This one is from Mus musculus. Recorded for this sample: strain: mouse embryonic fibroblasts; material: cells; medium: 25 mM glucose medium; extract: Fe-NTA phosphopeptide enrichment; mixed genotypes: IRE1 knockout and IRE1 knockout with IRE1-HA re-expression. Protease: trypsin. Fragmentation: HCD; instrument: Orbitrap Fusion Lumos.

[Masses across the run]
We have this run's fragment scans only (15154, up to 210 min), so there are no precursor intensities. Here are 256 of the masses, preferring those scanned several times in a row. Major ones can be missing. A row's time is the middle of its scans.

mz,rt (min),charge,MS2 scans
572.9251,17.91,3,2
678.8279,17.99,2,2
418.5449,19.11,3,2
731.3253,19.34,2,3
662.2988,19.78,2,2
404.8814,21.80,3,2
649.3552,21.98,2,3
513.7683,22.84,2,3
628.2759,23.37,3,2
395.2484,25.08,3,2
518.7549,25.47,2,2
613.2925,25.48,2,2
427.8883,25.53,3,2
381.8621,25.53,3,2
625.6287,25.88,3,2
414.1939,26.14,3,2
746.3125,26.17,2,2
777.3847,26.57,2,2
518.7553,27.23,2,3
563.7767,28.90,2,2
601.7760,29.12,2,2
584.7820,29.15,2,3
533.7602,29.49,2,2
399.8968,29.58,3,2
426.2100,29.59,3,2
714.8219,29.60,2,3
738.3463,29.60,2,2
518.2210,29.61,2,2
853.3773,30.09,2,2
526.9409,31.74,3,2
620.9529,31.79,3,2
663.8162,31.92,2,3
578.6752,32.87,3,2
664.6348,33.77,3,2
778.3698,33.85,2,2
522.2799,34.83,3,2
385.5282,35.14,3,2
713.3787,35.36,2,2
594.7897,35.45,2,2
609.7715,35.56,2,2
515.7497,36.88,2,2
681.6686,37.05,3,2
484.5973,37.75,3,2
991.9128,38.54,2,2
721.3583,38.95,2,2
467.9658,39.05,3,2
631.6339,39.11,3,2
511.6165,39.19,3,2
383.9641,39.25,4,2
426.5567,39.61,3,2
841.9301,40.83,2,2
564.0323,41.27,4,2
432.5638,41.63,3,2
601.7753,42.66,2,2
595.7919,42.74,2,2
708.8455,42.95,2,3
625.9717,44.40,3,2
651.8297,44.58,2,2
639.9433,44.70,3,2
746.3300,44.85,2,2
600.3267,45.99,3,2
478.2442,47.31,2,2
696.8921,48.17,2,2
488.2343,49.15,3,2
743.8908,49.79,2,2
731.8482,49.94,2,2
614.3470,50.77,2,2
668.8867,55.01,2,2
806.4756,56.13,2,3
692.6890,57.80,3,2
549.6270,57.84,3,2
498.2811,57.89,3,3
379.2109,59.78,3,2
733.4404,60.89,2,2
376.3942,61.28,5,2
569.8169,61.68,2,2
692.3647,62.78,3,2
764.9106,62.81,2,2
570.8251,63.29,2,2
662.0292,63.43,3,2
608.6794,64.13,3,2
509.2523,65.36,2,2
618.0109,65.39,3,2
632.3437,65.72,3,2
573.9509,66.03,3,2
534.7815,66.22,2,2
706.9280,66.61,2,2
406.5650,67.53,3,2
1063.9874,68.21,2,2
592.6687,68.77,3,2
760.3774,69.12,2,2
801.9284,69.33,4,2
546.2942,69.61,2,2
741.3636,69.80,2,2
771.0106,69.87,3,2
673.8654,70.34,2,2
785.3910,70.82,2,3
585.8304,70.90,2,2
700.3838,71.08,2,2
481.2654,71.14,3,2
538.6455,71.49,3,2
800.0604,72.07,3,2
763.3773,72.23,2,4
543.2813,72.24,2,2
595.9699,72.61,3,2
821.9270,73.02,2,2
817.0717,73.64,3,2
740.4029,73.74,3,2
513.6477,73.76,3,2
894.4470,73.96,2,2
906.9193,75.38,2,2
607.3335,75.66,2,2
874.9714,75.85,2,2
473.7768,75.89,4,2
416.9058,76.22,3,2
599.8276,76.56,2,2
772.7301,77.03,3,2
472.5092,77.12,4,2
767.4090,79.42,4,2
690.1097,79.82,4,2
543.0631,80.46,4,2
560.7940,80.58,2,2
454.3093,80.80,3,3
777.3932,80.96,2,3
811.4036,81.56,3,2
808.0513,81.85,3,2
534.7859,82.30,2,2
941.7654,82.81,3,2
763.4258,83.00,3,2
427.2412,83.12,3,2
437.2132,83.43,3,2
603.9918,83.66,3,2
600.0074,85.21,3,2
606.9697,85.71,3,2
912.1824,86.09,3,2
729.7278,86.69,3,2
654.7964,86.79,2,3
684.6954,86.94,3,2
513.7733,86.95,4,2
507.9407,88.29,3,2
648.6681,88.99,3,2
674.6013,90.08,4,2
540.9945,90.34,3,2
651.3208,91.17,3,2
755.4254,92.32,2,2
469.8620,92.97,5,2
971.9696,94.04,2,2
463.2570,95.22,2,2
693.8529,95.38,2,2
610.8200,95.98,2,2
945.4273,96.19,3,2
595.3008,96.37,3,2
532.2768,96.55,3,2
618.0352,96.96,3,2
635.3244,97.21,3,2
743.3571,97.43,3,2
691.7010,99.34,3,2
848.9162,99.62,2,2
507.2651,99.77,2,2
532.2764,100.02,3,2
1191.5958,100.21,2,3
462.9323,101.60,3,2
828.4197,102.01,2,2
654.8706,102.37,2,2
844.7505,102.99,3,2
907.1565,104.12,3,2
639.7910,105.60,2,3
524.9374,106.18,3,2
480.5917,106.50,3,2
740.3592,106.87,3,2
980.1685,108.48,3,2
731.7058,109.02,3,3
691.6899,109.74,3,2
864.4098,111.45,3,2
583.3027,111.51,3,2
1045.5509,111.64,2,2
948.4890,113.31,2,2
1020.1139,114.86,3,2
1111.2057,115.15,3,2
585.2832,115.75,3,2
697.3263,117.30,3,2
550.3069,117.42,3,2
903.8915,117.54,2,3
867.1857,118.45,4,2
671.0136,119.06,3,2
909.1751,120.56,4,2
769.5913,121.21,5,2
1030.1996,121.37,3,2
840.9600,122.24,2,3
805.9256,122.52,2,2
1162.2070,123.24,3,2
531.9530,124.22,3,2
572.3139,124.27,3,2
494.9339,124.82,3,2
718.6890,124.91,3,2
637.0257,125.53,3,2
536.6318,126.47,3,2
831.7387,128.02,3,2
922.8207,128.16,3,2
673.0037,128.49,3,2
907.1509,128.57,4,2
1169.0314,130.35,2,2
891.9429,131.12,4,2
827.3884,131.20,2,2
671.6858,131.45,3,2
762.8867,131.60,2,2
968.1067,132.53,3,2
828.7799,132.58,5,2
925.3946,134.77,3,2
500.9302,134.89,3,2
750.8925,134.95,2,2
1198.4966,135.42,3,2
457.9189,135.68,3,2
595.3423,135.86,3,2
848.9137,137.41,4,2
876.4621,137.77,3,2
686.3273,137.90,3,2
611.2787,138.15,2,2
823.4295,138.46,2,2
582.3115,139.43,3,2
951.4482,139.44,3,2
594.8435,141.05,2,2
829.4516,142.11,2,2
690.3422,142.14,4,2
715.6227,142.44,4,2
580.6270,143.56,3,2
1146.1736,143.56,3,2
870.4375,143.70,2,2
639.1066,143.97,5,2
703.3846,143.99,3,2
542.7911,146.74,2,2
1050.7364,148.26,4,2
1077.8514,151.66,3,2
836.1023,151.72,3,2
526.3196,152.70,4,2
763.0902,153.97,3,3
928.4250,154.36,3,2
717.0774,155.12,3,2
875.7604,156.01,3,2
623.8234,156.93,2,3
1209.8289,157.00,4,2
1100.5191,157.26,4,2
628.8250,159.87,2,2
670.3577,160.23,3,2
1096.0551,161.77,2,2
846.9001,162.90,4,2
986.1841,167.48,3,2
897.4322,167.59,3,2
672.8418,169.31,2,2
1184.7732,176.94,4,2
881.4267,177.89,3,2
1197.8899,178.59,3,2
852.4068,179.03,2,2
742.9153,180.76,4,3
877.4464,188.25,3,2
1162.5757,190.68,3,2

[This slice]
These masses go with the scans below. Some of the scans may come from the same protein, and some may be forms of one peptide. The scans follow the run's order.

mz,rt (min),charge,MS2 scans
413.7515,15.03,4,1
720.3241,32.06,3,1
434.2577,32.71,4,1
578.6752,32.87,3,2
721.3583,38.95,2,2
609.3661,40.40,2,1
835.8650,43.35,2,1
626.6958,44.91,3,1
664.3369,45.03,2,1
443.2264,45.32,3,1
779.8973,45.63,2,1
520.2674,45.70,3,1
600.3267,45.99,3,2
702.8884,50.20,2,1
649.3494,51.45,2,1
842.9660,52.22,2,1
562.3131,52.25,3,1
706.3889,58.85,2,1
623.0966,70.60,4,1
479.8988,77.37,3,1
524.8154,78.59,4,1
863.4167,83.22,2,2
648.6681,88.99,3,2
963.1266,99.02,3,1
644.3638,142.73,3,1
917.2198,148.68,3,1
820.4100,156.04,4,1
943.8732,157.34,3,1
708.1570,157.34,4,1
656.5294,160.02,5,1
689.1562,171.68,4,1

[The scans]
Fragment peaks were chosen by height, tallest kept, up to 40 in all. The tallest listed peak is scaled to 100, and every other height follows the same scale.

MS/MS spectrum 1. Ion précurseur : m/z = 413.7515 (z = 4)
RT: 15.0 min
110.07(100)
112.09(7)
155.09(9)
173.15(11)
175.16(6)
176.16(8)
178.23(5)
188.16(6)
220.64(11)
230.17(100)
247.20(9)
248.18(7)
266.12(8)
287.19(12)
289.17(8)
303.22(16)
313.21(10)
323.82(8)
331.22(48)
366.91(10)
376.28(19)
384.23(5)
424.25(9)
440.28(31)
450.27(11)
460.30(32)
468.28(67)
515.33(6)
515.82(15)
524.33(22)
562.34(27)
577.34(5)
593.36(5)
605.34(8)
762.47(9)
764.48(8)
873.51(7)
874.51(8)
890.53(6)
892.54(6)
Best hit: [+229.1629]-THHQK[+229.1629]GEK[+229.1629] (99%)
Ion assignments: y1 = 376.28; y3 = 562.34; y4++ = 460.30; y5++ = 524.33; b1 = 331.22; b2 = 468.28; b3 = 605.34; y5-H2O++ = 515.33; y5-NH3++ = 515.82; b2-H2O = 450.27; a1 = 303.22; a2 = 440.28; a3 = 577.34; internal HQ = 266.12; imm H = 110.07; tag ion = 230.17

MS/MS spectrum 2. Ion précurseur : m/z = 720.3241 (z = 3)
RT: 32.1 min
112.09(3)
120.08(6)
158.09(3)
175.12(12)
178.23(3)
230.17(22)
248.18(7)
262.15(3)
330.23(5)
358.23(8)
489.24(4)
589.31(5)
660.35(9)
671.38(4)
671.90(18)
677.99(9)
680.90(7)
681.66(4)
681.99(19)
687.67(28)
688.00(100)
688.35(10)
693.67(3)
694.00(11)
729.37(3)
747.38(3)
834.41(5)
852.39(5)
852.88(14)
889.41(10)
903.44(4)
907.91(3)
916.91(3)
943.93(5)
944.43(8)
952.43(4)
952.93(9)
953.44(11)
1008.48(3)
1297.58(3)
Best hit: [+229.1629]-QSSGASSSSFSSSRASS[+79.9663]SR (35%) or [+229.1629]-QSSGASSSSFSSSRAS[+79.9663]SSR (30%) or [+229.1629]-QSSGASSSSFSSS[+79.9663]RASSSR (10%) or [+229.1629]-QSSGASSSSFSS[+79.9663]SRASSSR (5%) or other (20%)
The site of the modification is ambiguous.
Ion assignments under the best match: y1 = 175.12; y2 = 262.15; b1 = 358.23; b4 = 589.31; b5 = 660.35; b6 = 747.38; b7 = 834.41; b9 = 1008.48; y1-NH3 = 158.09; y5-H3PO4 = 489.24; y18-H3PO4++ = 852.39; b6-H2O = 729.37; b8-H2O = 903.44; a1 = 330.23; precursor-H3PO4+++ = 687.67; imm R-NH3 = 112.09; imm F = 120.08; tag ion = 230.17

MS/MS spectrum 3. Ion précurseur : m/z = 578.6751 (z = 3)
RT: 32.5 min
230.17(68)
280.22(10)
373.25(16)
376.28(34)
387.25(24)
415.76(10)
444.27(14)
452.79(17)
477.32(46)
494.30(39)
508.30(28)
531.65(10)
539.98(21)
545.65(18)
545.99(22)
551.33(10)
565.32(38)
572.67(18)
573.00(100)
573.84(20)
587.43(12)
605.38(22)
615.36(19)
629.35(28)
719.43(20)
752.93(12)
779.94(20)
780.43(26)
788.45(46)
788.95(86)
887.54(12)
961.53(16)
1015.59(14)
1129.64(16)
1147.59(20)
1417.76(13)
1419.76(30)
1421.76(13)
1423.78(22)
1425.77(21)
Best hit: [+229.1629]-K[+229.1629]GEGGQNQTK[+229.1629] (99%)
Ion assignments: y1 = 376.28; y2 = 477.32; y3 = 605.38; y4 = 719.43; y7 = 961.53; y9 = 1147.59; b1 = 587.43; b3++ = 387.25; b4++ = 415.76; b5 = 887.54; b5++ = 444.27; b6 = 1015.59; b6++ = 508.30; b7 = 1129.64; b7++ = 565.32; b8++ = 629.35; precursor-H2O+++ = 572.67; precursor-NH3+++ = 573.00; tag ion = 230.17

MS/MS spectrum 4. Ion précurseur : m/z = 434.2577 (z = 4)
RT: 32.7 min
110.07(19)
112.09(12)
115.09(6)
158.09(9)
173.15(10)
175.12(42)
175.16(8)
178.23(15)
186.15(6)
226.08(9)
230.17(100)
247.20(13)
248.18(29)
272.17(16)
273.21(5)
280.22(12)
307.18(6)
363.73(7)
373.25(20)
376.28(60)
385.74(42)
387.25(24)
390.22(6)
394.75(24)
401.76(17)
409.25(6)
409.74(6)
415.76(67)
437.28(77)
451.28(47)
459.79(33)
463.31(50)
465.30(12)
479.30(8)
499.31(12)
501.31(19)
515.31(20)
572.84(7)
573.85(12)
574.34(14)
Best hit: [+229.1629]-K[+229.1629]GEGAQNQSK[+229.1629] (99%)
Ion assignments: y1 = 376.28; y2 = 463.31; b3++ = 387.25; b4++ = 415.76; b5++ = 451.28; b6++ = 515.31; y3-NH3 = 574.34; tag ion = 230.17

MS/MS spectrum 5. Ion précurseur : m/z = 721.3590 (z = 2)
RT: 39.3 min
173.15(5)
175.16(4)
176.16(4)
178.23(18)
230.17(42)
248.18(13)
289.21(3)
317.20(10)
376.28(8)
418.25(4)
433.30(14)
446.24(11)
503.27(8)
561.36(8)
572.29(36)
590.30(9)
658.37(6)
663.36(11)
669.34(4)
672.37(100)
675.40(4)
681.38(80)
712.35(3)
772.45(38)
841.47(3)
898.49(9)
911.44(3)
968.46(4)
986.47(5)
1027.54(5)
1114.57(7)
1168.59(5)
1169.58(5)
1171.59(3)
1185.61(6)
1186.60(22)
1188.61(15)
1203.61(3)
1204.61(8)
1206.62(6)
Best hit: [+229.1629]-SEGS[+79.9663]PNQGK[+229.1629] (99%)
Ion assignments: y1 = 376.28; y2 = 433.30; y3 = 561.36; y4 = 675.40; y5 = 772.45; b1 = 317.20; b2 = 446.24; b3 = 503.27; y4-NH3 = 658.37; y6-H3PO4 = 841.47; y7-H3PO4 = 898.49; y8-H3PO4 = 1027.54; b4-H3PO4 = 572.29; b5-H3PO4 = 669.34; b7-H3PO4 = 911.44; b8-H3PO4 = 968.46; a1 = 289.21; a2 = 418.25; precursor-H3PO4++ = 672.37; precursor-H2O++ = 712.35; tag ion = 230.17

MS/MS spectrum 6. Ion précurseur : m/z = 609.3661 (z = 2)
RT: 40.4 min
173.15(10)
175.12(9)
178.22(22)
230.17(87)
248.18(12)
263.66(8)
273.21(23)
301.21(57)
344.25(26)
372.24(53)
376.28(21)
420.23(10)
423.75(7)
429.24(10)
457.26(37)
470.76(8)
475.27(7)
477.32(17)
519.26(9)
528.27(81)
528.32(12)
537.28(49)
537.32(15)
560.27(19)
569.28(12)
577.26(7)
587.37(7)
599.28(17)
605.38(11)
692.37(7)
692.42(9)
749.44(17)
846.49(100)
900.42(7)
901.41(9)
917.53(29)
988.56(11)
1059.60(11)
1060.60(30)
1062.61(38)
Best hit: [+229.1629]-AAPGSQTK[+229.1629] (99%)
Ion assignments: y1 = 376.28; y2 = 477.32; y3 = 605.38; y4 = 692.42; y5 = 749.44; y6 = 846.49; y6++ = 423.75; y7 = 917.53; b1 = 301.21; b2 = 372.24; y3-H2O = 587.37; a1 = 273.21; a2 = 344.25; tag ion = 230.17

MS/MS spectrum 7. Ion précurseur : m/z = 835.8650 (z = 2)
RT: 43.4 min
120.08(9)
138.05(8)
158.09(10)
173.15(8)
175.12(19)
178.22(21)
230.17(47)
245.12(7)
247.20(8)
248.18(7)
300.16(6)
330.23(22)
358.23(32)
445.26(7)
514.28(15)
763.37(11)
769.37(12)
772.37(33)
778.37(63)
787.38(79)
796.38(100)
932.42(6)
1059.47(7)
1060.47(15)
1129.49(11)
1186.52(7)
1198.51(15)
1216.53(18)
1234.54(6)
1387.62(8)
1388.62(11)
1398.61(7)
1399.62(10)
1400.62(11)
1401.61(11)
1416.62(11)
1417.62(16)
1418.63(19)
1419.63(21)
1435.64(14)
Best hit: [+229.1629]-QSS[+79.9663]GASSSSFSSSR (80%) or other (20%)
Ion assignments: y1 = 175.12; y11 = 1059.47; b1 = 358.23; b2 = 445.26; y1-NH3 = 158.09; y2-NH3 = 245.12; b3-H3PO4 = 514.28; b13-H3PO4 = 1398.61; a1 = 330.23; imm F = 120.08; tag ion = 230.17; b13-H3PO4 isotope = 1399.62; b13-H3PO4 2nd isotope = 1400.62; b13-H3PO4 3rd isotope = 1401.61

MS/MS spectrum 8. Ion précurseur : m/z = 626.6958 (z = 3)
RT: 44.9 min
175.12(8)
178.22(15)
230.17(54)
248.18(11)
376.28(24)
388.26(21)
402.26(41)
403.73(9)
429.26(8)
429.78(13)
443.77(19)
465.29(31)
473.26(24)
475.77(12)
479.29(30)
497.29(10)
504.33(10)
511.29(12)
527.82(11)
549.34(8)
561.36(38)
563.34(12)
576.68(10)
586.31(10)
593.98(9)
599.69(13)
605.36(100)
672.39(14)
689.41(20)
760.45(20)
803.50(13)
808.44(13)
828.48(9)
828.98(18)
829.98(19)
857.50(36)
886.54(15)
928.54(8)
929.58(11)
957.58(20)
Best hit: [+229.1629]-K[+229.1629]SEM[+15.9949]APAQGQK[+229.1629] (99%)
Ion assignments: y1 = 376.28; y2 = 504.33; y3 = 561.36; y4 = 689.41; y5 = 760.45; y6 = 857.50; y6++ = 429.26; y7 = 928.54; b3 = 803.50; b3++ = 402.26; b4++ = 475.77; b5++ = 511.29; y4-NH3 = 672.39; b4-CH4SO = 886.54; b5-CH4SO = 957.58; precursor-CH4SO+++ = 605.36; tag ion = 230.17

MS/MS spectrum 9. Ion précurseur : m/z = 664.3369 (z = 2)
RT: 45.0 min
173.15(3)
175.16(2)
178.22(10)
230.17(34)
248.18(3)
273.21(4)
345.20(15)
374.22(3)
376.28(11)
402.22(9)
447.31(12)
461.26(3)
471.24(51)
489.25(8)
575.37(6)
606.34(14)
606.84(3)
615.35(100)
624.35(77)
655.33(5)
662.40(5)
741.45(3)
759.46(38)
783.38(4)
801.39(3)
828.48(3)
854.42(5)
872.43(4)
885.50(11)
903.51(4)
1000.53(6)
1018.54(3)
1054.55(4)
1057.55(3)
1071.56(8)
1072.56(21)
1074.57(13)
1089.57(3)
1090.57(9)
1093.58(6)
Best hit: [+229.1629]-DGS[+79.9663]PSQAK[+229.1629] (99%)
Ion assignments: y1 = 376.28; y2 = 447.31; y3 = 575.37; y4 = 662.40; y5 = 759.46; b1 = 345.20; b2 = 402.22; y5-H2O = 741.45; y6-H3PO4 = 828.48; y7-H3PO4 = 885.50; b3-H3PO4 = 471.24; b6-H3PO4 = 783.38; b7-H3PO4 = 854.42; a2 = 374.22; precursor-H3PO4++ = 615.35; precursor-H2O++ = 655.33; tag ion = 230.17

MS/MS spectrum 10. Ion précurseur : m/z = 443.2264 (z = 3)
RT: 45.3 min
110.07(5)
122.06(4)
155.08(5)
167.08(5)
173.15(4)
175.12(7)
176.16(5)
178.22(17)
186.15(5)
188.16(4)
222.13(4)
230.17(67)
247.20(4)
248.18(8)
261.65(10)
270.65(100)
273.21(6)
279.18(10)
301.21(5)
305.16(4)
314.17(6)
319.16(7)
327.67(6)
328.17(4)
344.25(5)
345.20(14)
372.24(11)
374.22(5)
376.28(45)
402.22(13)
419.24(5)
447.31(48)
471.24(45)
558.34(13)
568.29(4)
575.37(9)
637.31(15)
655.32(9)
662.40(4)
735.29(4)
The same neutral mass as scan 9, at another charge and at about the same time. Shared peaks include that scan's b1, b2, y1, y2, y3 and y4.
Best hit: [+229.1629]-DGS[+79.9663]PSQAK[+229.1629] (99%)
Ion assignments: y1 = 376.28; y2 = 447.31; y3 = 575.37; y4 = 662.40; b1 = 345.20; b2 = 402.22; y3-NH3 = 558.34; b3-H3PO4 = 471.24; b4-H3PO4 = 568.29; b5-H3PO4 = 655.32; b5-H2O = 735.29; a2 = 374.22; tag ion = 230.17

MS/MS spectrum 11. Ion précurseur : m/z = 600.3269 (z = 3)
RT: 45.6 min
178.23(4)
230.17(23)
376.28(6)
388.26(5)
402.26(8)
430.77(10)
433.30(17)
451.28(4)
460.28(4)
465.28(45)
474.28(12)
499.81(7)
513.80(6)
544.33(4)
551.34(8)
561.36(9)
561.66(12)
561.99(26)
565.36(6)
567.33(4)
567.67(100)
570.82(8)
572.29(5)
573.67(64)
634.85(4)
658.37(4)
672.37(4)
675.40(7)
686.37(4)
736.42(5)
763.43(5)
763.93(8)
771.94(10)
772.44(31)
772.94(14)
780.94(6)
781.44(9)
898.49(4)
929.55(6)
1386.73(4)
Compared with scan 5, the neutral mass is about 357.26 Da heavier. Recurring here: scan 5's y1, y2, y3 and y4.
Best hit: [+229.1629]-K[+229.1629]SEGS[+79.9663]PNQGK[+229.1629] (99%)
Ion assignments: y1 = 376.28; y2 = 433.30; y3 = 561.36; y4 = 675.40; b3++ = 402.26; b4++ = 430.77; y3-NH3 = 544.33; y4-NH3 = 658.37; y7-H3PO4 = 898.49; b5-H3PO4 = 929.55; b5-H3PO4++ = 465.28; b6-H3PO4++ = 513.80; b7-H3PO4++ = 570.82; b8-H3PO4++ = 634.85; precursor-H3PO4+++ = 567.67; tag ion = 230.17

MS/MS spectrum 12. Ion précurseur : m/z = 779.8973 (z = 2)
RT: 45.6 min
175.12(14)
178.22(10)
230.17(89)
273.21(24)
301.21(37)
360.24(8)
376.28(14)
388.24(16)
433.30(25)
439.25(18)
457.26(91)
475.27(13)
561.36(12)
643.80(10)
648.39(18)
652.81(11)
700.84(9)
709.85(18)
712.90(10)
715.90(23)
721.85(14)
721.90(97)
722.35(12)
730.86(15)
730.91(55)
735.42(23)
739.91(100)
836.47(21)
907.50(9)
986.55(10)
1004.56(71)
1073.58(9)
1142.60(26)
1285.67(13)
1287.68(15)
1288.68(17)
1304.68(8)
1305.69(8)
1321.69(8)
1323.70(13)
Best hit: [+229.1629]-ASS[+79.9663]PATSSQGK[+229.1629] (99%)
Ion assignments: y1 = 376.28; y2 = 433.30; y3 = 561.36; y4 = 648.39; y5 = 735.42; y6 = 836.47; y7 = 907.50; y8 = 1004.56; b1 = 301.21; b2 = 388.24; y8-H2O = 986.55; y9-H3PO4 = 1073.58; b3-H3PO4 = 457.26; a1 = 273.21; a2 = 360.24; precursor-H3PO4++ = 730.91; tag ion = 230.17

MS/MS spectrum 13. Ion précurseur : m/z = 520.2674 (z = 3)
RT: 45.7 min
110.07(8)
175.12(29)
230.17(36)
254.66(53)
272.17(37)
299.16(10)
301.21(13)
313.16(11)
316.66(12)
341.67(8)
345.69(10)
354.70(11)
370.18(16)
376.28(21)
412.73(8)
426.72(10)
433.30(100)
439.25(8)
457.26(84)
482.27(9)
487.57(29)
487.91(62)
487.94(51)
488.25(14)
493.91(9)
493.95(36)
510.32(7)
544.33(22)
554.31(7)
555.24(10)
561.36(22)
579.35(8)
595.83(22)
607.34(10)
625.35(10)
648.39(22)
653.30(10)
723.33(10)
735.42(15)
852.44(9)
The same neutral mass as scan 12, in a different charge state and at about the same time. Recurring here: that scan's b1, y1, y2, y3, y4 and y5.
Best hit: [+229.1629]-ASS[+79.9663]PATSSQGK[+229.1629] (75%) or [+229.1629]-AS[+79.9663]SPATSSQGK[+229.1629] (25%)
The site of the modification is ambiguous.
Ion assignments under the best match: y1 = 376.28; y2 = 433.30; y3 = 561.36; y4 = 648.39; y5 = 735.42; b1 = 301.21; b3 = 555.24; b5 = 723.33; y3-NH3 = 544.33; b3-H3PO4 = 457.26; b4-H3PO4 = 554.31; b5-H3PO4 = 625.35; tag ion = 230.17

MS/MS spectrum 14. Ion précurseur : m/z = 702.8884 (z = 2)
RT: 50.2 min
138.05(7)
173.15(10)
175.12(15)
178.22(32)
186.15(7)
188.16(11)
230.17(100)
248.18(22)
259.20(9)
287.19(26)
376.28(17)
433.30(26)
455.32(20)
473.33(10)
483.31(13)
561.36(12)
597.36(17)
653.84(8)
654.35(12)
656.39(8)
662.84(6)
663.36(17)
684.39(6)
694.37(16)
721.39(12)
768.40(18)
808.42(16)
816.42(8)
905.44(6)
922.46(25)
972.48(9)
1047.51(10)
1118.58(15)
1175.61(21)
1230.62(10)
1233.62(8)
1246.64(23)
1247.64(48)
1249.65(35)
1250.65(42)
Best hit: [+229.1629]-GPVNSC[+57.0215]QGK[+229.1629] (99%)
Ion assignments: y1 = 376.28; y2 = 433.30; y3 = 561.36; y4 = 721.39; y5 = 808.42; y6 = 922.46; y8 = 1118.58; b1 = 287.19; b3 = 483.31; b4 = 597.36; b5 = 684.39; b7 = 972.48; y6-NH3 = 905.44; a1 = 259.20; a3 = 455.32; a5 = 656.39; precursor-NH3++ = 694.37; tag ion = 230.17

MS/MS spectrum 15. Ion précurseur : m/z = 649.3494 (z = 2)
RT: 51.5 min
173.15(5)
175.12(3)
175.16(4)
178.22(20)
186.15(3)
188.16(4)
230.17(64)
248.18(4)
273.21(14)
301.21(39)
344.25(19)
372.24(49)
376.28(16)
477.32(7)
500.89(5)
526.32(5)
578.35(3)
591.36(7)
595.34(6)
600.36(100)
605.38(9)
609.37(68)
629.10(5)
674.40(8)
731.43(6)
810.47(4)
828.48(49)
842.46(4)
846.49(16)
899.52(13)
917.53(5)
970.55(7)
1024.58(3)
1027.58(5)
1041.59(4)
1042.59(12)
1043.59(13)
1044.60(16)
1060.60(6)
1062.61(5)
Compared with scan 6, the neutral mass is about 79.97 Da heavier. Shared peaks include scan 6's b1, b2, y1, y2 and y3.
Best hit: [+229.1629]-AAPGS[+79.9663]QTK[+229.1629] (99%)
Ion assignments: y1 = 376.28; y2 = 477.32; y3 = 605.38; b1 = 301.21; b2 = 372.24; b4 = 526.32; y4-H3PO4 = 674.40; y5-H3PO4 = 731.43; y6-H3PO4 = 828.48; y7-H3PO4 = 899.52; b5-H3PO4 = 595.34; a1 = 273.21; a2 = 344.25; precursor-H3PO4++ = 600.36; tag ion = 230.17

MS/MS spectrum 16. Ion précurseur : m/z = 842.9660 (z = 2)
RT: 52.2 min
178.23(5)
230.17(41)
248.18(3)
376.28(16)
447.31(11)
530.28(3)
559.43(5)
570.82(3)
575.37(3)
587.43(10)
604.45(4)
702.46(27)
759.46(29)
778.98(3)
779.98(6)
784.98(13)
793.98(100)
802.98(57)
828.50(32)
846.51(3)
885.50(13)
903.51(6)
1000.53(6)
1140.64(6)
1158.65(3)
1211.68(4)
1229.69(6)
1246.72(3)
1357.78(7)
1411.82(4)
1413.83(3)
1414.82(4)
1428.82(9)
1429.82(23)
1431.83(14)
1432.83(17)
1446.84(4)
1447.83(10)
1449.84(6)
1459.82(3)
Against scan 9, the neutral mass is about 357.26 Da heavier. Recurring here: that scan's y1, y2, y3 and y5. Moved by the same mass: scan 9's b1 to 702.46 (b2 here).
Best hit: [+229.1629]-K[+229.1629]DGS[+79.9663]PSQAK[+229.1629] (98%)
Ion assignments: y1 = 376.28; y2 = 447.31; y3 = 575.37; y5 = 759.46; b1 = 587.43; b2 = 702.46; y7-H3PO4 = 885.50; y8-H3PO4 = 1000.53; b4-H3PO4 = 828.50; b7-H3PO4 = 1140.64; b7-H3PO4++ = 570.82; b8-H3PO4 = 1211.68; a1 = 559.43; precursor-H3PO4++ = 793.98; tag ion = 230.17

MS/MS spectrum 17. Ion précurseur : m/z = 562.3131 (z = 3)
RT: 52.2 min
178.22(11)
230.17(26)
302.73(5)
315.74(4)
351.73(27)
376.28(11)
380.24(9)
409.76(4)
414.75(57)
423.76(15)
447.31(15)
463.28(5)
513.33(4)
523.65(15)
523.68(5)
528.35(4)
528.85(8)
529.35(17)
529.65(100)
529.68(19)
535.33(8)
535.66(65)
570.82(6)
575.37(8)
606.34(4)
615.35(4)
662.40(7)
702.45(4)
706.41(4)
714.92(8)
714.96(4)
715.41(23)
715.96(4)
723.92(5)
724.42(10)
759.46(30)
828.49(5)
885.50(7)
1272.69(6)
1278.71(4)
The same neutral mass as scan 16, at another charge and at about the same time. Shared peaks include scan 16's b2, y1, y2, y3 and y5.
Best hit: [+229.1629]-K[+229.1629]DGS[+79.9663]PSQAK[+229.1629] (99%)
Ion assignments: y1 = 376.28; y2 = 447.31; y3 = 575.37; y4 = 662.40; y5 = 759.46; b2 = 702.45; b2++ = 351.73; b3++ = 380.24; y7-H3PO4 = 885.50; b4-H3PO4 = 828.49; b4-H3PO4++ = 414.75; b5-H3PO4++ = 463.28; b7-H3PO4++ = 570.82; b8-H3PO4++ = 606.34; precursor-H3PO4+++ = 529.65; tag ion = 230.17

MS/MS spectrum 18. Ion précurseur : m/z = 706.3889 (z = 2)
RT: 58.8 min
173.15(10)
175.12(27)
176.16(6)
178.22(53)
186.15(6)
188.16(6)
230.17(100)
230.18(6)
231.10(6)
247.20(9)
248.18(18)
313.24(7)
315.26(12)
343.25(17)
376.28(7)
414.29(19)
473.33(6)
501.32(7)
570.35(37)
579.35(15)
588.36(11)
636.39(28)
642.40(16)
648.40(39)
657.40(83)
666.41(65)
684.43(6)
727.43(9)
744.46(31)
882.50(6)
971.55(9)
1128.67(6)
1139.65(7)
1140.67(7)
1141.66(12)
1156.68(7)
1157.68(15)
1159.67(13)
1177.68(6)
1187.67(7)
Best hit: [+229.1629]-LASS[+79.9663]PK[+229.1629]DR (99%)
Ion assignments: y1 = 175.12; y4 = 744.46; b1 = 343.25; b2 = 414.29; b3 = 501.32; y4-NH3 = 727.43; y7-H3PO4 = 971.55; b4-H3PO4 = 570.35; a1 = 315.26; a3 = 473.33; precursor-H3PO4++ = 657.40; tag ion = 230.17

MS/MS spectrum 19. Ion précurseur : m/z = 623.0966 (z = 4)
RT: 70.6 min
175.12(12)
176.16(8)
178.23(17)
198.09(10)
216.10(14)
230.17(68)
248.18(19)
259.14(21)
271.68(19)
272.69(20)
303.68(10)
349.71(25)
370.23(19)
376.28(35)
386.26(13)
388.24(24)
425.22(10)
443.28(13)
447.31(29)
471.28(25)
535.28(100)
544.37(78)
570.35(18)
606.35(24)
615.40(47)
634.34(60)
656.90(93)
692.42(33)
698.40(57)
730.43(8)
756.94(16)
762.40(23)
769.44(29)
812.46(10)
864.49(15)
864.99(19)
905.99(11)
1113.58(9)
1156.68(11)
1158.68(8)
Best hit: [+229.1629]-ASM[+15.9949]VQSQEAPK[+229.1629]QDAPAK[+229.1629] (99%)
Ion assignments: y1 = 376.28; y2 = 447.31; y3 = 544.37; y3++ = 272.69; y4 = 615.40; y5 = 730.43; y8++ = 656.90; y9++ = 692.42; y10++ = 756.94; y12++ = 864.49; b2 = 388.24; b3 = 535.28; b4 = 634.34; b5 = 762.40; y11-NH3++ = 812.46; b2-H2O = 370.23; b3-CH4SO = 471.28; b4-CH4SO = 570.35; b5-CH4SO = 698.40; b9-CH4SO = 1113.58; a4 = 606.35; internal QS-H2O = 198.09; internal QS = 216.10; internal PK[+229.1629]QDA = 769.44; tag ion = 230.17; y12++ isotope = 864.99

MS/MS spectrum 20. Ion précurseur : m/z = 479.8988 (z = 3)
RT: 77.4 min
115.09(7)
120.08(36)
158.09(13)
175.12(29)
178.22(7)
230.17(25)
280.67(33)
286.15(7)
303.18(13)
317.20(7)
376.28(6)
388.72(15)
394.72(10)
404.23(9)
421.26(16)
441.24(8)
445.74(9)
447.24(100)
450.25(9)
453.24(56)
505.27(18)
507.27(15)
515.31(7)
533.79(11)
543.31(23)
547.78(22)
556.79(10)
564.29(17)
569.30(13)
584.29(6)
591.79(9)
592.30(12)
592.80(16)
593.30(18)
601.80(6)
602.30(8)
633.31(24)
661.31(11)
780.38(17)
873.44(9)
Best hit: [+229.1629]-SSRFS[+79.9663]GGFGAR (99%)
Ion assignments: y1 = 175.12; y3 = 303.18; y4 = 450.25; y5 = 507.27; y6 = 564.29; b1 = 317.20; b2 = 404.23; b3++ = 280.67; y1-NH3 = 158.09; y3-NH3 = 286.15; y7-H3PO4 = 633.31; y8-H3PO4 = 780.38; b3-NH3 = 543.31; b5-H3PO4++ = 388.72; b7-H3PO4++ = 445.74; b9-H3PO4++ = 547.78; precursor-H3PO4+++ = 447.24; imm F = 120.08; tag ion = 230.17

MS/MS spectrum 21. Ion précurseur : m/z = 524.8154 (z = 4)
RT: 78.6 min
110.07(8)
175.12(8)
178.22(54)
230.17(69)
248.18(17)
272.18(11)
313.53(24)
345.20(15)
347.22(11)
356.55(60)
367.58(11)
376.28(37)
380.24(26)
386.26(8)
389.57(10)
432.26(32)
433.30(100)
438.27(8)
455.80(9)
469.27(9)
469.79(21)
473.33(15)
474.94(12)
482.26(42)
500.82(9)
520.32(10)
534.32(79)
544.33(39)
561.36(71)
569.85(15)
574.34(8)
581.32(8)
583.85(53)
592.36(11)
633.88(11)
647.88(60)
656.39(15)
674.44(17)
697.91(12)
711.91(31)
Best hit: [+229.1629]-DHVK[+229.1629]EVQQLQGK[+229.1629] (99%)
Ion assignments: y1 = 376.28; y2 = 433.30; y3 = 561.36; y4 = 674.44; b1 = 345.20; b2 = 482.26; b3 = 581.32; b4++ = 469.79; b4+++ = 313.53; b5++ = 534.32; b5+++ = 356.55; b6++ = 583.85; b6+++ = 389.57; b7++ = 647.88; b7+++ = 432.26; b8++ = 711.91; b8+++ = 474.94; y3-NH3 = 544.33; precursor-H2O++++ = 520.32; imm H = 110.07; tag ion = 230.17

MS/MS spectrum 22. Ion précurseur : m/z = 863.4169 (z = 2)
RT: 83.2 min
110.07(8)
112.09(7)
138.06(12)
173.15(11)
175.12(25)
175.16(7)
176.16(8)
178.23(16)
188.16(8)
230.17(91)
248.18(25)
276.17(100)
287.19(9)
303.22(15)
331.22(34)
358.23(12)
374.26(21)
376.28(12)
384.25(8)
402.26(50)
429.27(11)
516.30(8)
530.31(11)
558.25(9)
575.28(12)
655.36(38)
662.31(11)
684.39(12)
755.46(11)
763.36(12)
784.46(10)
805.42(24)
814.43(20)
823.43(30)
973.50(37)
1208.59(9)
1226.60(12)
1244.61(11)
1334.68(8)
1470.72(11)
Best hit: [+229.1629]-TAPSS[+79.9663]PLTSPSDTR (90%) or [+229.1629]-TAPS[+79.9663]SPLTSPSDTR (10%)
The site of the modification is ambiguous.
Ion assignments under the best match: y1 = 175.12; y2 = 276.17; y5 = 575.28; y6 = 662.31; y7 = 763.36; y9 = 973.50; b1 = 331.22; b2 = 402.26; y5-NH3 = 558.25; y12-H3PO4 = 1226.60; b2-H2O = 384.25; b5-H3PO4 = 655.36; a1 = 303.22; a2 = 374.26; precursor-H3PO4++ = 814.43; imm R-NH3 = 112.09; tag ion = 230.17

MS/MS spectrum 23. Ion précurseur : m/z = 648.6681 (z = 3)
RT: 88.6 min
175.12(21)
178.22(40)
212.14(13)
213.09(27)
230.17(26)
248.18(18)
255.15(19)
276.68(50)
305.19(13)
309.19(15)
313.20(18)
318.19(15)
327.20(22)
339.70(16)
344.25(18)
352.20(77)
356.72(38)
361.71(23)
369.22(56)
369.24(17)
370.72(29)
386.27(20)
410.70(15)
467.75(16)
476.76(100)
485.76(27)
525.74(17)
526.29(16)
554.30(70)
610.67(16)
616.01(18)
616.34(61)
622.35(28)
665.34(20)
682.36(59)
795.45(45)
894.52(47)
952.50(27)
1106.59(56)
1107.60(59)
Best hit: [+229.1629]-RPS[+79.9663]TSPDVLQGQPPR (95%)
Ion assignments: y1 = 175.12; y3 = 369.22; y5 = 554.30; y6 = 682.36; y7 = 795.45; y8 = 894.52; y10 = 1106.59; b1 = 386.27; b7++ = 525.74; y2-NH3 = 255.15; y3-NH3 = 352.20; y6-NH3 = 665.34; b3-H3PO4++ = 276.68; b4-H3PO4++ = 327.20; b5-H3PO4++ = 370.72; b5-H2O++ = 410.70; b7-H3PO4 = 952.50; b7-H3PO4++ = 476.76; b8-H3PO4++ = 526.29; precursor-H3PO4+++ = 616.01; internal PD = 213.09; tag ion = 230.17; y10 isotope = 1107.60

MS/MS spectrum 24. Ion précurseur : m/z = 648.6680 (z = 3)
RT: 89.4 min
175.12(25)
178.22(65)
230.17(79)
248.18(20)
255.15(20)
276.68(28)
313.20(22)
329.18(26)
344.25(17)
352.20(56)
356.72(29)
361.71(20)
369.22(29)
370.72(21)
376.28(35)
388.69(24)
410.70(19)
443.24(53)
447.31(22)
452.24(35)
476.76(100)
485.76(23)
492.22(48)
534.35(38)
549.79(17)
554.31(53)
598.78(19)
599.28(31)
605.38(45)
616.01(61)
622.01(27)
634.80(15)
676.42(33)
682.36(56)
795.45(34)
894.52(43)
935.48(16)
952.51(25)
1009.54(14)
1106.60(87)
The same precursor as scan 23. A modification may sit on another residue here, which would move the fragments between the two sites. Recurring here: that scan's y1, y3, y5, y6, y7, y8 and y10.
Best hit: [+229.1629]-RPSTS[+79.9663]PDVLQGQPPR (55%) or [+229.1629]-RPS[+79.9663]TSPDVLQGQPPR (40%)
The site of the modification is ambiguous.
Ion assignments under the best match: y1 = 175.12; y3 = 369.22; y5 = 554.31; y6 = 682.36; y7 = 795.45; y8 = 894.52; y9 = 1009.54; y10 = 1106.60; y2-NH3 = 255.15; y3-NH3 = 352.20; b3-H2O++ = 276.68; b5-H3PO4++ = 370.72; b5-H2O++ = 410.70; b7-H3PO4 = 952.51; b7-H3PO4++ = 476.76; precursor-H3PO4+++ = 616.01; tag ion = 230.17

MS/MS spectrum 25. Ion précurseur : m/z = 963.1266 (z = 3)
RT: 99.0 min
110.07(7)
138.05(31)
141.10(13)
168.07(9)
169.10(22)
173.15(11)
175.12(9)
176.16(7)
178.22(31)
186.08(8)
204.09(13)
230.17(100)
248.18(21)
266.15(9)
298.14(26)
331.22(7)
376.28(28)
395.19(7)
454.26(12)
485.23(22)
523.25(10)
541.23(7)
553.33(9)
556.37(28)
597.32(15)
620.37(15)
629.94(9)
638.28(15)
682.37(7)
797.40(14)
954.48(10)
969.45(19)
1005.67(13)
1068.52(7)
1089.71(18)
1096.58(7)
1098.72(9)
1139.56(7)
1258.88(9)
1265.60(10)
Best hit: [+229.1629]-SHVEDGDVAGS[+79.9663]PAVPPAEQDPM[+15.9949]K[+229.1629] (90%)
Ion assignments: y1 = 376.28; y3 = 620.37; b2 = 454.26; b3 = 553.33; b4 = 682.37; b5 = 797.40; b7 = 969.45; b7++ = 485.23; b8 = 1068.52; b9 = 1139.56; y3-CH4SO = 556.37; y8-CH4SO = 1096.58; b11-H3PO4 = 1265.60; internal PPA = 266.15; internal PAE = 298.14; internal PPAE = 395.19; internal PPAEQ = 523.25; internal PAEQD = 541.23; internal PPAEQD = 638.28; imm H = 110.07; tag ion = 230.17

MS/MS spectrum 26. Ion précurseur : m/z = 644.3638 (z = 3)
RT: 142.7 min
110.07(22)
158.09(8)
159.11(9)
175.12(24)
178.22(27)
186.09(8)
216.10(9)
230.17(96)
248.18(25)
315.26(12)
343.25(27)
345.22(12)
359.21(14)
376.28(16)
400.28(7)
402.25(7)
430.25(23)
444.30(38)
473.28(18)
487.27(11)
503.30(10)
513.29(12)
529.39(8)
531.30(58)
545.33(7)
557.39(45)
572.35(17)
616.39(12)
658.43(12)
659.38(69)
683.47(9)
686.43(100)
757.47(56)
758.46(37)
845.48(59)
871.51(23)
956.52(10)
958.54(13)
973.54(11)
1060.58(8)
Best hit: [+229.1629]-ITLEANSQSVSVQGIR (99%)
Ion assignments: y1 = 175.12; y3 = 345.22; y4 = 473.28; y5 = 572.35; y6 = 659.38; y7 = 758.46; y8 = 845.48; y9 = 973.54; y9++ = 487.27; y10 = 1060.58; b1 = 343.25; b2 = 444.30; b3 = 557.39; b4 = 686.43; b5 = 757.47; b6 = 871.51; b7 = 958.54; y1-NH3 = 158.09; y9-NH3 = 956.52; a1 = 315.26; a3 = 529.39; a4 = 658.43; internal AN = 186.09; internal SQ = 216.10; tag ion = 230.17

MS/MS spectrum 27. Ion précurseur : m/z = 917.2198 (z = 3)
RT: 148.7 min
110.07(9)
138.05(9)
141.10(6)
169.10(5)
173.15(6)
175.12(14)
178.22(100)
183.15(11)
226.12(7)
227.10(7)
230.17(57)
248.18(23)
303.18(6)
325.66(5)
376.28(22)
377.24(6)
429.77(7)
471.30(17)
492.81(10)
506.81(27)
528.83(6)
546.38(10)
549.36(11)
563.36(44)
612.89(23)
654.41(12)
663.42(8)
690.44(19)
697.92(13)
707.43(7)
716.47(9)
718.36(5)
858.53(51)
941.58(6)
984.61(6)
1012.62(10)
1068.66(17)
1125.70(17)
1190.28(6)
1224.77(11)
Best hit: [+229.1629]-EK[+229.1629]PQALVTSPATPLPAGSGIK[+229.1629] (99%)
Ion assignments: y1 = 376.28; y3 = 546.38; y5 = 690.44; y7 = 858.53; y7++ = 429.77; y9 = 1068.66; b2 = 716.47; b4 = 941.58; b4++ = 471.30; b5 = 1012.62; b5++ = 506.81; b6 = 1125.70; b6++ = 563.36; b7 = 1224.77; b7++ = 612.89; b8++ = 663.42; b8-H2O++ = 654.41; b9-H2O++ = 697.92; internal PA-CO = 141.10; internal PA = 169.10; internal PQ = 226.12; tag ion = 230.17

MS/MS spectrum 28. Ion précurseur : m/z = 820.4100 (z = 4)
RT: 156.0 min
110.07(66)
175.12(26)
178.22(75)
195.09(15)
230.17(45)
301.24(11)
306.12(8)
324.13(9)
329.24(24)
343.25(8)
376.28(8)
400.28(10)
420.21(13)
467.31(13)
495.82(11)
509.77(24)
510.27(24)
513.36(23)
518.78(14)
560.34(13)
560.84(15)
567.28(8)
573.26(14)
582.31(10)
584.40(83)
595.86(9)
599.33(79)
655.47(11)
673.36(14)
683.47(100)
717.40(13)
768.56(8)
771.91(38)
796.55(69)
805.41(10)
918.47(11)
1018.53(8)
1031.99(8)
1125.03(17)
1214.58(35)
Best hit: [+229.1629]-LGIAVIHGEAQDAESDLVDGRHS[+79.9663]PPMVR (99%)
Ion assignments: y1 = 175.12; y5 = 599.33; b1 = 343.25; b2 = 400.28; b3 = 513.36; b4 = 584.40; b5 = 683.47; b6 = 796.55; b7++ = 467.31; b8++ = 495.82; b9++ = 560.34; b10++ = 595.86; b12++ = 717.40; b16++ = 918.47; y5-NH3 = 582.31; y7-H3PO4 = 805.41; y9-H3PO4 = 1018.53; y9-H3PO4++ = 509.77; y10-H3PO4++ = 567.28; y12-H3PO4++ = 673.36; a5 = 655.47; a6 = 768.56; internal HG = 195.09; internal HGE-H2O = 306.12; internal HGE = 324.13; imm H = 110.07; tag ion = 230.17; y9-H3PO4++ isotope = 510.27; b9++ isotope = 560.84

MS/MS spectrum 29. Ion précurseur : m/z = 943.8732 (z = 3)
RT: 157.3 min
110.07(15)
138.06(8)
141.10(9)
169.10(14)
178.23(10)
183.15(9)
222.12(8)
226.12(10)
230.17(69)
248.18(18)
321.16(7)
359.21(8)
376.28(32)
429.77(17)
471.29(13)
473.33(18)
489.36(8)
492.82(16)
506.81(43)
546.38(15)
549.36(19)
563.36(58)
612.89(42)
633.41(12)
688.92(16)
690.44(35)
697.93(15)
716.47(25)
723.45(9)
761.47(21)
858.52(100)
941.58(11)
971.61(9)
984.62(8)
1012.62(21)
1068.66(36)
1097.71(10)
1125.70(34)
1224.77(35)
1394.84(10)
Against scan 27, this peptide measures about 79.96 Da heavier. The peaks in common include scan 27's b7, b7++, y1, y3, y5, y7, y7++ and y9.
Best hit: [+229.1629]-EK[+229.1629]PQALVTS[+79.9663]PATPLPAGSGIK[+229.1629] (85%) or [+229.1629]-EK[+229.1629]PQALVT[+79.9663]SPATPLPAGSGIK[+229.1629] (10%)
The site of the modification is ambiguous.
Ion assignments under the best match: y1 = 376.28; y2 = 489.36; y3 = 546.38; y4 = 633.41; y5 = 690.44; y6 = 761.47; y7 = 858.52; y7++ = 429.77; y8 = 971.61; y9 = 1068.66; b1 = 359.21; b2 = 716.47; b4 = 941.58; b4++ = 471.29; b5 = 1012.62; b5++ = 506.81; b6 = 1125.70; b6++ = 563.36; b7 = 1224.77; b7++ = 612.89; b9-H3PO4 = 1394.84; b9-H3PO4++ = 697.93; a5 = 984.62; a6 = 1097.71; internal PA-CO = 141.10; internal PA = 169.10; internal PQ = 226.12; tag ion = 230.17

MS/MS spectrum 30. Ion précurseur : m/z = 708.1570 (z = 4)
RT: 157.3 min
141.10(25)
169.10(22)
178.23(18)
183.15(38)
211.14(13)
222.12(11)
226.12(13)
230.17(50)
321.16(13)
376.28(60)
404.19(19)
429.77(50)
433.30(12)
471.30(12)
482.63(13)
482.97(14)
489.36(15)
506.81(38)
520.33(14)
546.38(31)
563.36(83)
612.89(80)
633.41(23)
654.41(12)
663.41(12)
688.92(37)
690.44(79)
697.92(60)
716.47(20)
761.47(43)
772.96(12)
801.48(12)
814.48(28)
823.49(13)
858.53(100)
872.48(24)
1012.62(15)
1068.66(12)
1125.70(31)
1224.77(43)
The same neutral mass as scan 29, in a different charge state and at about the same time. Recurring here: that scan's y2, y3, y4, y5, y6, y7, y7++ and y9.
Best hit: [+229.1629]-EK[+229.1629]PQALVTS[+79.9663]PATPLPAGSGIK[+229.1629] (90%)
Ion assignments: y1 = 376.28; y2 = 489.36; y3 = 546.38; y4 = 633.41; y5 = 690.44; y6 = 761.47; y7 = 858.53; y7++ = 429.77; y9 = 1068.66; b2 = 716.47; b4++ = 471.30; b5 = 1012.62; b5++ = 506.81; b6 = 1125.70; b6++ = 563.36; b7 = 1224.77; b7++ = 612.89; b8++ = 663.41; b8-H2O++ = 654.41; b9-H3PO4++ = 697.92; b12-H2O++ = 872.48; internal PA-CO = 141.10; internal PA = 169.10; internal PL-CO = 183.15; internal PL = 211.14; internal PQ = 226.12; tag ion = 230.17

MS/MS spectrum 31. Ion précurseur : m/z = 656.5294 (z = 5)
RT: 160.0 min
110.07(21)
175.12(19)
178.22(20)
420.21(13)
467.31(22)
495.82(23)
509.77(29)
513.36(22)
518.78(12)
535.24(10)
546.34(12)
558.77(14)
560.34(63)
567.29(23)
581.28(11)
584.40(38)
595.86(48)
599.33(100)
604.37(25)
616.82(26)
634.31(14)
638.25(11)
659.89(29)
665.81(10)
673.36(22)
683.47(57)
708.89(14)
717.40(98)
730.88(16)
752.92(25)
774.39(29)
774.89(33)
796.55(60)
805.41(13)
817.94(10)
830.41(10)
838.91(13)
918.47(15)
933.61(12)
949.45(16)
The same neutral mass as scan 28, in a different charge state, but 4 min later. Shared peaks include that scan's b7++, b8++, b9++, b10++, b12++, b16++, y1 and y5.
Best hit: [+229.1629]-LGIAVIHGEAQDAESDLVDGRHS[+79.9663]PPMVR (99%)
Ion assignments: y1 = 175.12; y5 = 599.33; y9++ = 558.77; y11++ = 665.81; b3 = 513.36; b4 = 584.40; b5 = 683.47; b6 = 796.55; b7 = 933.61; b7++ = 467.31; b8++ = 495.82; b9++ = 560.34; b10++ = 595.86; b11++ = 659.89; b12++ = 717.40; b13++ = 752.92; b16++ = 918.47; y7-H3PO4 = 805.41; y9-H3PO4++ = 509.77; y10-H3PO4++ = 567.29; y11-H3PO4++ = 616.82; y12-H3PO4++ = 673.36; y13-H3PO4++ = 730.88; y14-H3PO4++ = 774.39; y15-H3PO4++ = 838.91; b12-NH3++ = 708.89; imm H = 110.07; y14-H3PO4++ isotope = 774.89

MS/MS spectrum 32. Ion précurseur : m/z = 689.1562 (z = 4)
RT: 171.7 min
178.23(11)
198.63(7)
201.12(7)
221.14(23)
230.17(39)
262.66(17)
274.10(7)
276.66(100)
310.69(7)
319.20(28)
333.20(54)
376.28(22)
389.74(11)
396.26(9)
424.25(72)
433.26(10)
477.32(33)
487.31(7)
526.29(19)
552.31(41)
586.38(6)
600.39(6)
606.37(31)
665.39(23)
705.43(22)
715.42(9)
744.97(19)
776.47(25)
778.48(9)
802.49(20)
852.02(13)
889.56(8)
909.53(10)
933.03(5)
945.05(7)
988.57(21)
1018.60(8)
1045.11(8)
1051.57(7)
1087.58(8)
Best hit: [+229.1629]-GHQLLSADVDIK[+229.1629]ELAVETK[+229.1629] (99%)
Ion assignments: y1 = 376.28; y2 = 477.32; y3 = 606.37; y4 = 705.43; y5 = 776.47; y6 = 889.56; y7 = 1018.60; y9++ = 744.97; y10++ = 802.49; y11++ = 852.02; y12++ = 909.53; y13++ = 945.05; y14++ = 988.57; y15++ = 1045.11; b2 = 424.25; b3 = 552.31; b3++ = 276.66; b4 = 665.39; b4++ = 333.20; b5 = 778.48; b5++ = 389.74; b6++ = 433.26; b8 = 1051.57; b8++ = 526.29; b13++ = 933.03; a2 = 396.26; internal LS = 201.12; internal SAD = 274.10; internal K[+229.1629]E = 487.31; internal DIK[+229.1629] = 586.38; internal IK[+229.1629]E = 600.39; internal DIK[+229.1629]E = 715.42; tag ion = 230.17

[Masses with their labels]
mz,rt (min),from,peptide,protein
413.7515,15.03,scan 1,[+229.1629]-THHQK[+229.1629]GEK[+229.1629],Rrbp1
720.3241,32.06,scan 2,[+229.1629]-QSSGASSSSFSSSRASS[+79.9663]SR (site uncertain),Ddx3x
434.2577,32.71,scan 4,[+229.1629]-K[+229.1629]GEGAQNQSK[+229.1629],Rrbp1
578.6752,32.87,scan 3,[+229.1629]-K[+229.1629]GEGGQNQTK[+229.1629],Rrbp1
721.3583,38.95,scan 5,[+229.1629]-SEGS[+79.9663]PNQGK[+229.1629],Rrbp1
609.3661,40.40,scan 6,[+229.1629]-AAPGSQTK[+229.1629],Cfdp1
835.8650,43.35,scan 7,[+229.1629]-QSS[+79.9663]GASSSSFSSSR (uncertain),"Ddx3x, if the peptide is right"
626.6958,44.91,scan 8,[+229.1629]-K[+229.1629]SEM[+15.9949]APAQGQK[+229.1629],Rrbp1
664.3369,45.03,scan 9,[+229.1629]-DGS[+79.9663]PSQAK[+229.1629],Rrbp1
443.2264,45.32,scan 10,[+229.1629]-DGS[+79.9663]PSQAK[+229.1629],Rrbp1
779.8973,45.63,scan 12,[+229.1629]-ASS[+79.9663]PATSSQGK[+229.1629],Rrbp1
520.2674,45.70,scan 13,[+229.1629]-ASS[+79.9663]PATSSQGK[+229.1629] (site uncertain),Rrbp1
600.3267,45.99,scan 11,[+229.1629]-K[+229.1629]SEGS[+79.9663]PNQGK[+229.1629],Rrbp1
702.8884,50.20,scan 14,[+229.1629]-GPVNSC[+57.0215]QGK[+229.1629],Smchd1
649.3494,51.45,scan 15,[+229.1629]-AAPGS[+79.9663]QTK[+229.1629],Cfdp1
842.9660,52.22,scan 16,[+229.1629]-K[+229.1629]DGS[+79.9663]PSQAK[+229.1629],Rrbp1
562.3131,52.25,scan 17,[+229.1629]-K[+229.1629]DGS[+79.9663]PSQAK[+229.1629],Rrbp1
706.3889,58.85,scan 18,[+229.1629]-LASS[+79.9663]PK[+229.1629]DR,Rrbp1
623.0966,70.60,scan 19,[+229.1629]-ASM[+15.9949]VQSQEAPK[+229.1629]QDAPAK[+229.1629],Rrbp1
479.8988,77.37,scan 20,[+229.1629]-SSRFS[+79.9663]GGFGAR,Ddx3x
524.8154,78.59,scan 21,[+229.1629]-DHVK[+229.1629]EVQQLQGK[+229.1629],Rrbp1
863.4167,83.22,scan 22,[+229.1629]-TAPSS[+79.9663]PLTSPSDTR (site uncertain),Tex2
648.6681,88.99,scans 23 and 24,[+229.1629]-RPS[+79.9663]TSPDVLQGQPPR,Ube2j1
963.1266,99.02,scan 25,[+229.1629]-SHVEDGDVAGS[+79.9663]PAVPPAEQDPM[+15.9949]K[+229.1629],Rrbp1
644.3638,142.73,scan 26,[+229.1629]-ITLEANSQSVSVQGIR,Smchd1
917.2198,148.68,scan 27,[+229.1629]-EK[+229.1629]PQALVTSPATPLPAGSGIK[+229.1629],Cfdp1
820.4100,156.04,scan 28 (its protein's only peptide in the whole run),[+229.1629]-LGIAVIHGEAQDAESDLVDGRHS[+79.9663]PPMVR,Prpsap2 (rests on one peptide)
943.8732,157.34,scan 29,[+229.1629]-EK[+229.1629]PQALVTS[+79.9663]PATPLPAGSGIK[+229.1629] (site uncertain),Cfdp1
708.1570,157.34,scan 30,[+229.1629]-EK[+229.1629]PQALVTS[+79.9663]PATPLPAGSGIK[+229.1629],Cfdp1
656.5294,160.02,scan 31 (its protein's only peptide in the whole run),[+229.1629]-LGIAVIHGEAQDAESDLVDGRHS[+79.9663]PPMVR,Prpsap2 (rests on one peptide)
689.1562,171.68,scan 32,[+229.1629]-GHQLLSADVDIK[+229.1629]ELAVETK[+229.1629],Nsf

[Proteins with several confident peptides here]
- Scans 1, 3, 4, 5, 8, 9, 10, 11, 12, 13, 16, 17, 18, 19, 21 and 25: 13 peptides of Ribosome-binding protein 1 (Rrbp1, Q99PL5). These scans cover residues 52-59, 132-139, 189-199, 320-329, 401-410, 762-771, 783-791, 802-829, 971-982 and 1462-1484 of its 1605 residues.
- Scans 2 and 20: 2 peptides of ATP-dependent RNA helicase DDX3X (Ddx3x, Q62167). These scans cover residues 590-600 and 604-622 of its 662 residues. Scan 7 may belong here too.
- Scans 6, 15, 27, 29 and 30: 2 peptides of Craniofacial development protein 1 (Cfdp1, O88271). These scans cover residues 123-130 and 195-215 of its 295 residues.
- Scans 14 and 26: 2 peptides of Structural maintenance of chromosomes flexible hinge domain-containing protein 1 (Smchd1, Q6P5D8). These scans cover residues 892-900 and 1209-1224 of its 2007 residues.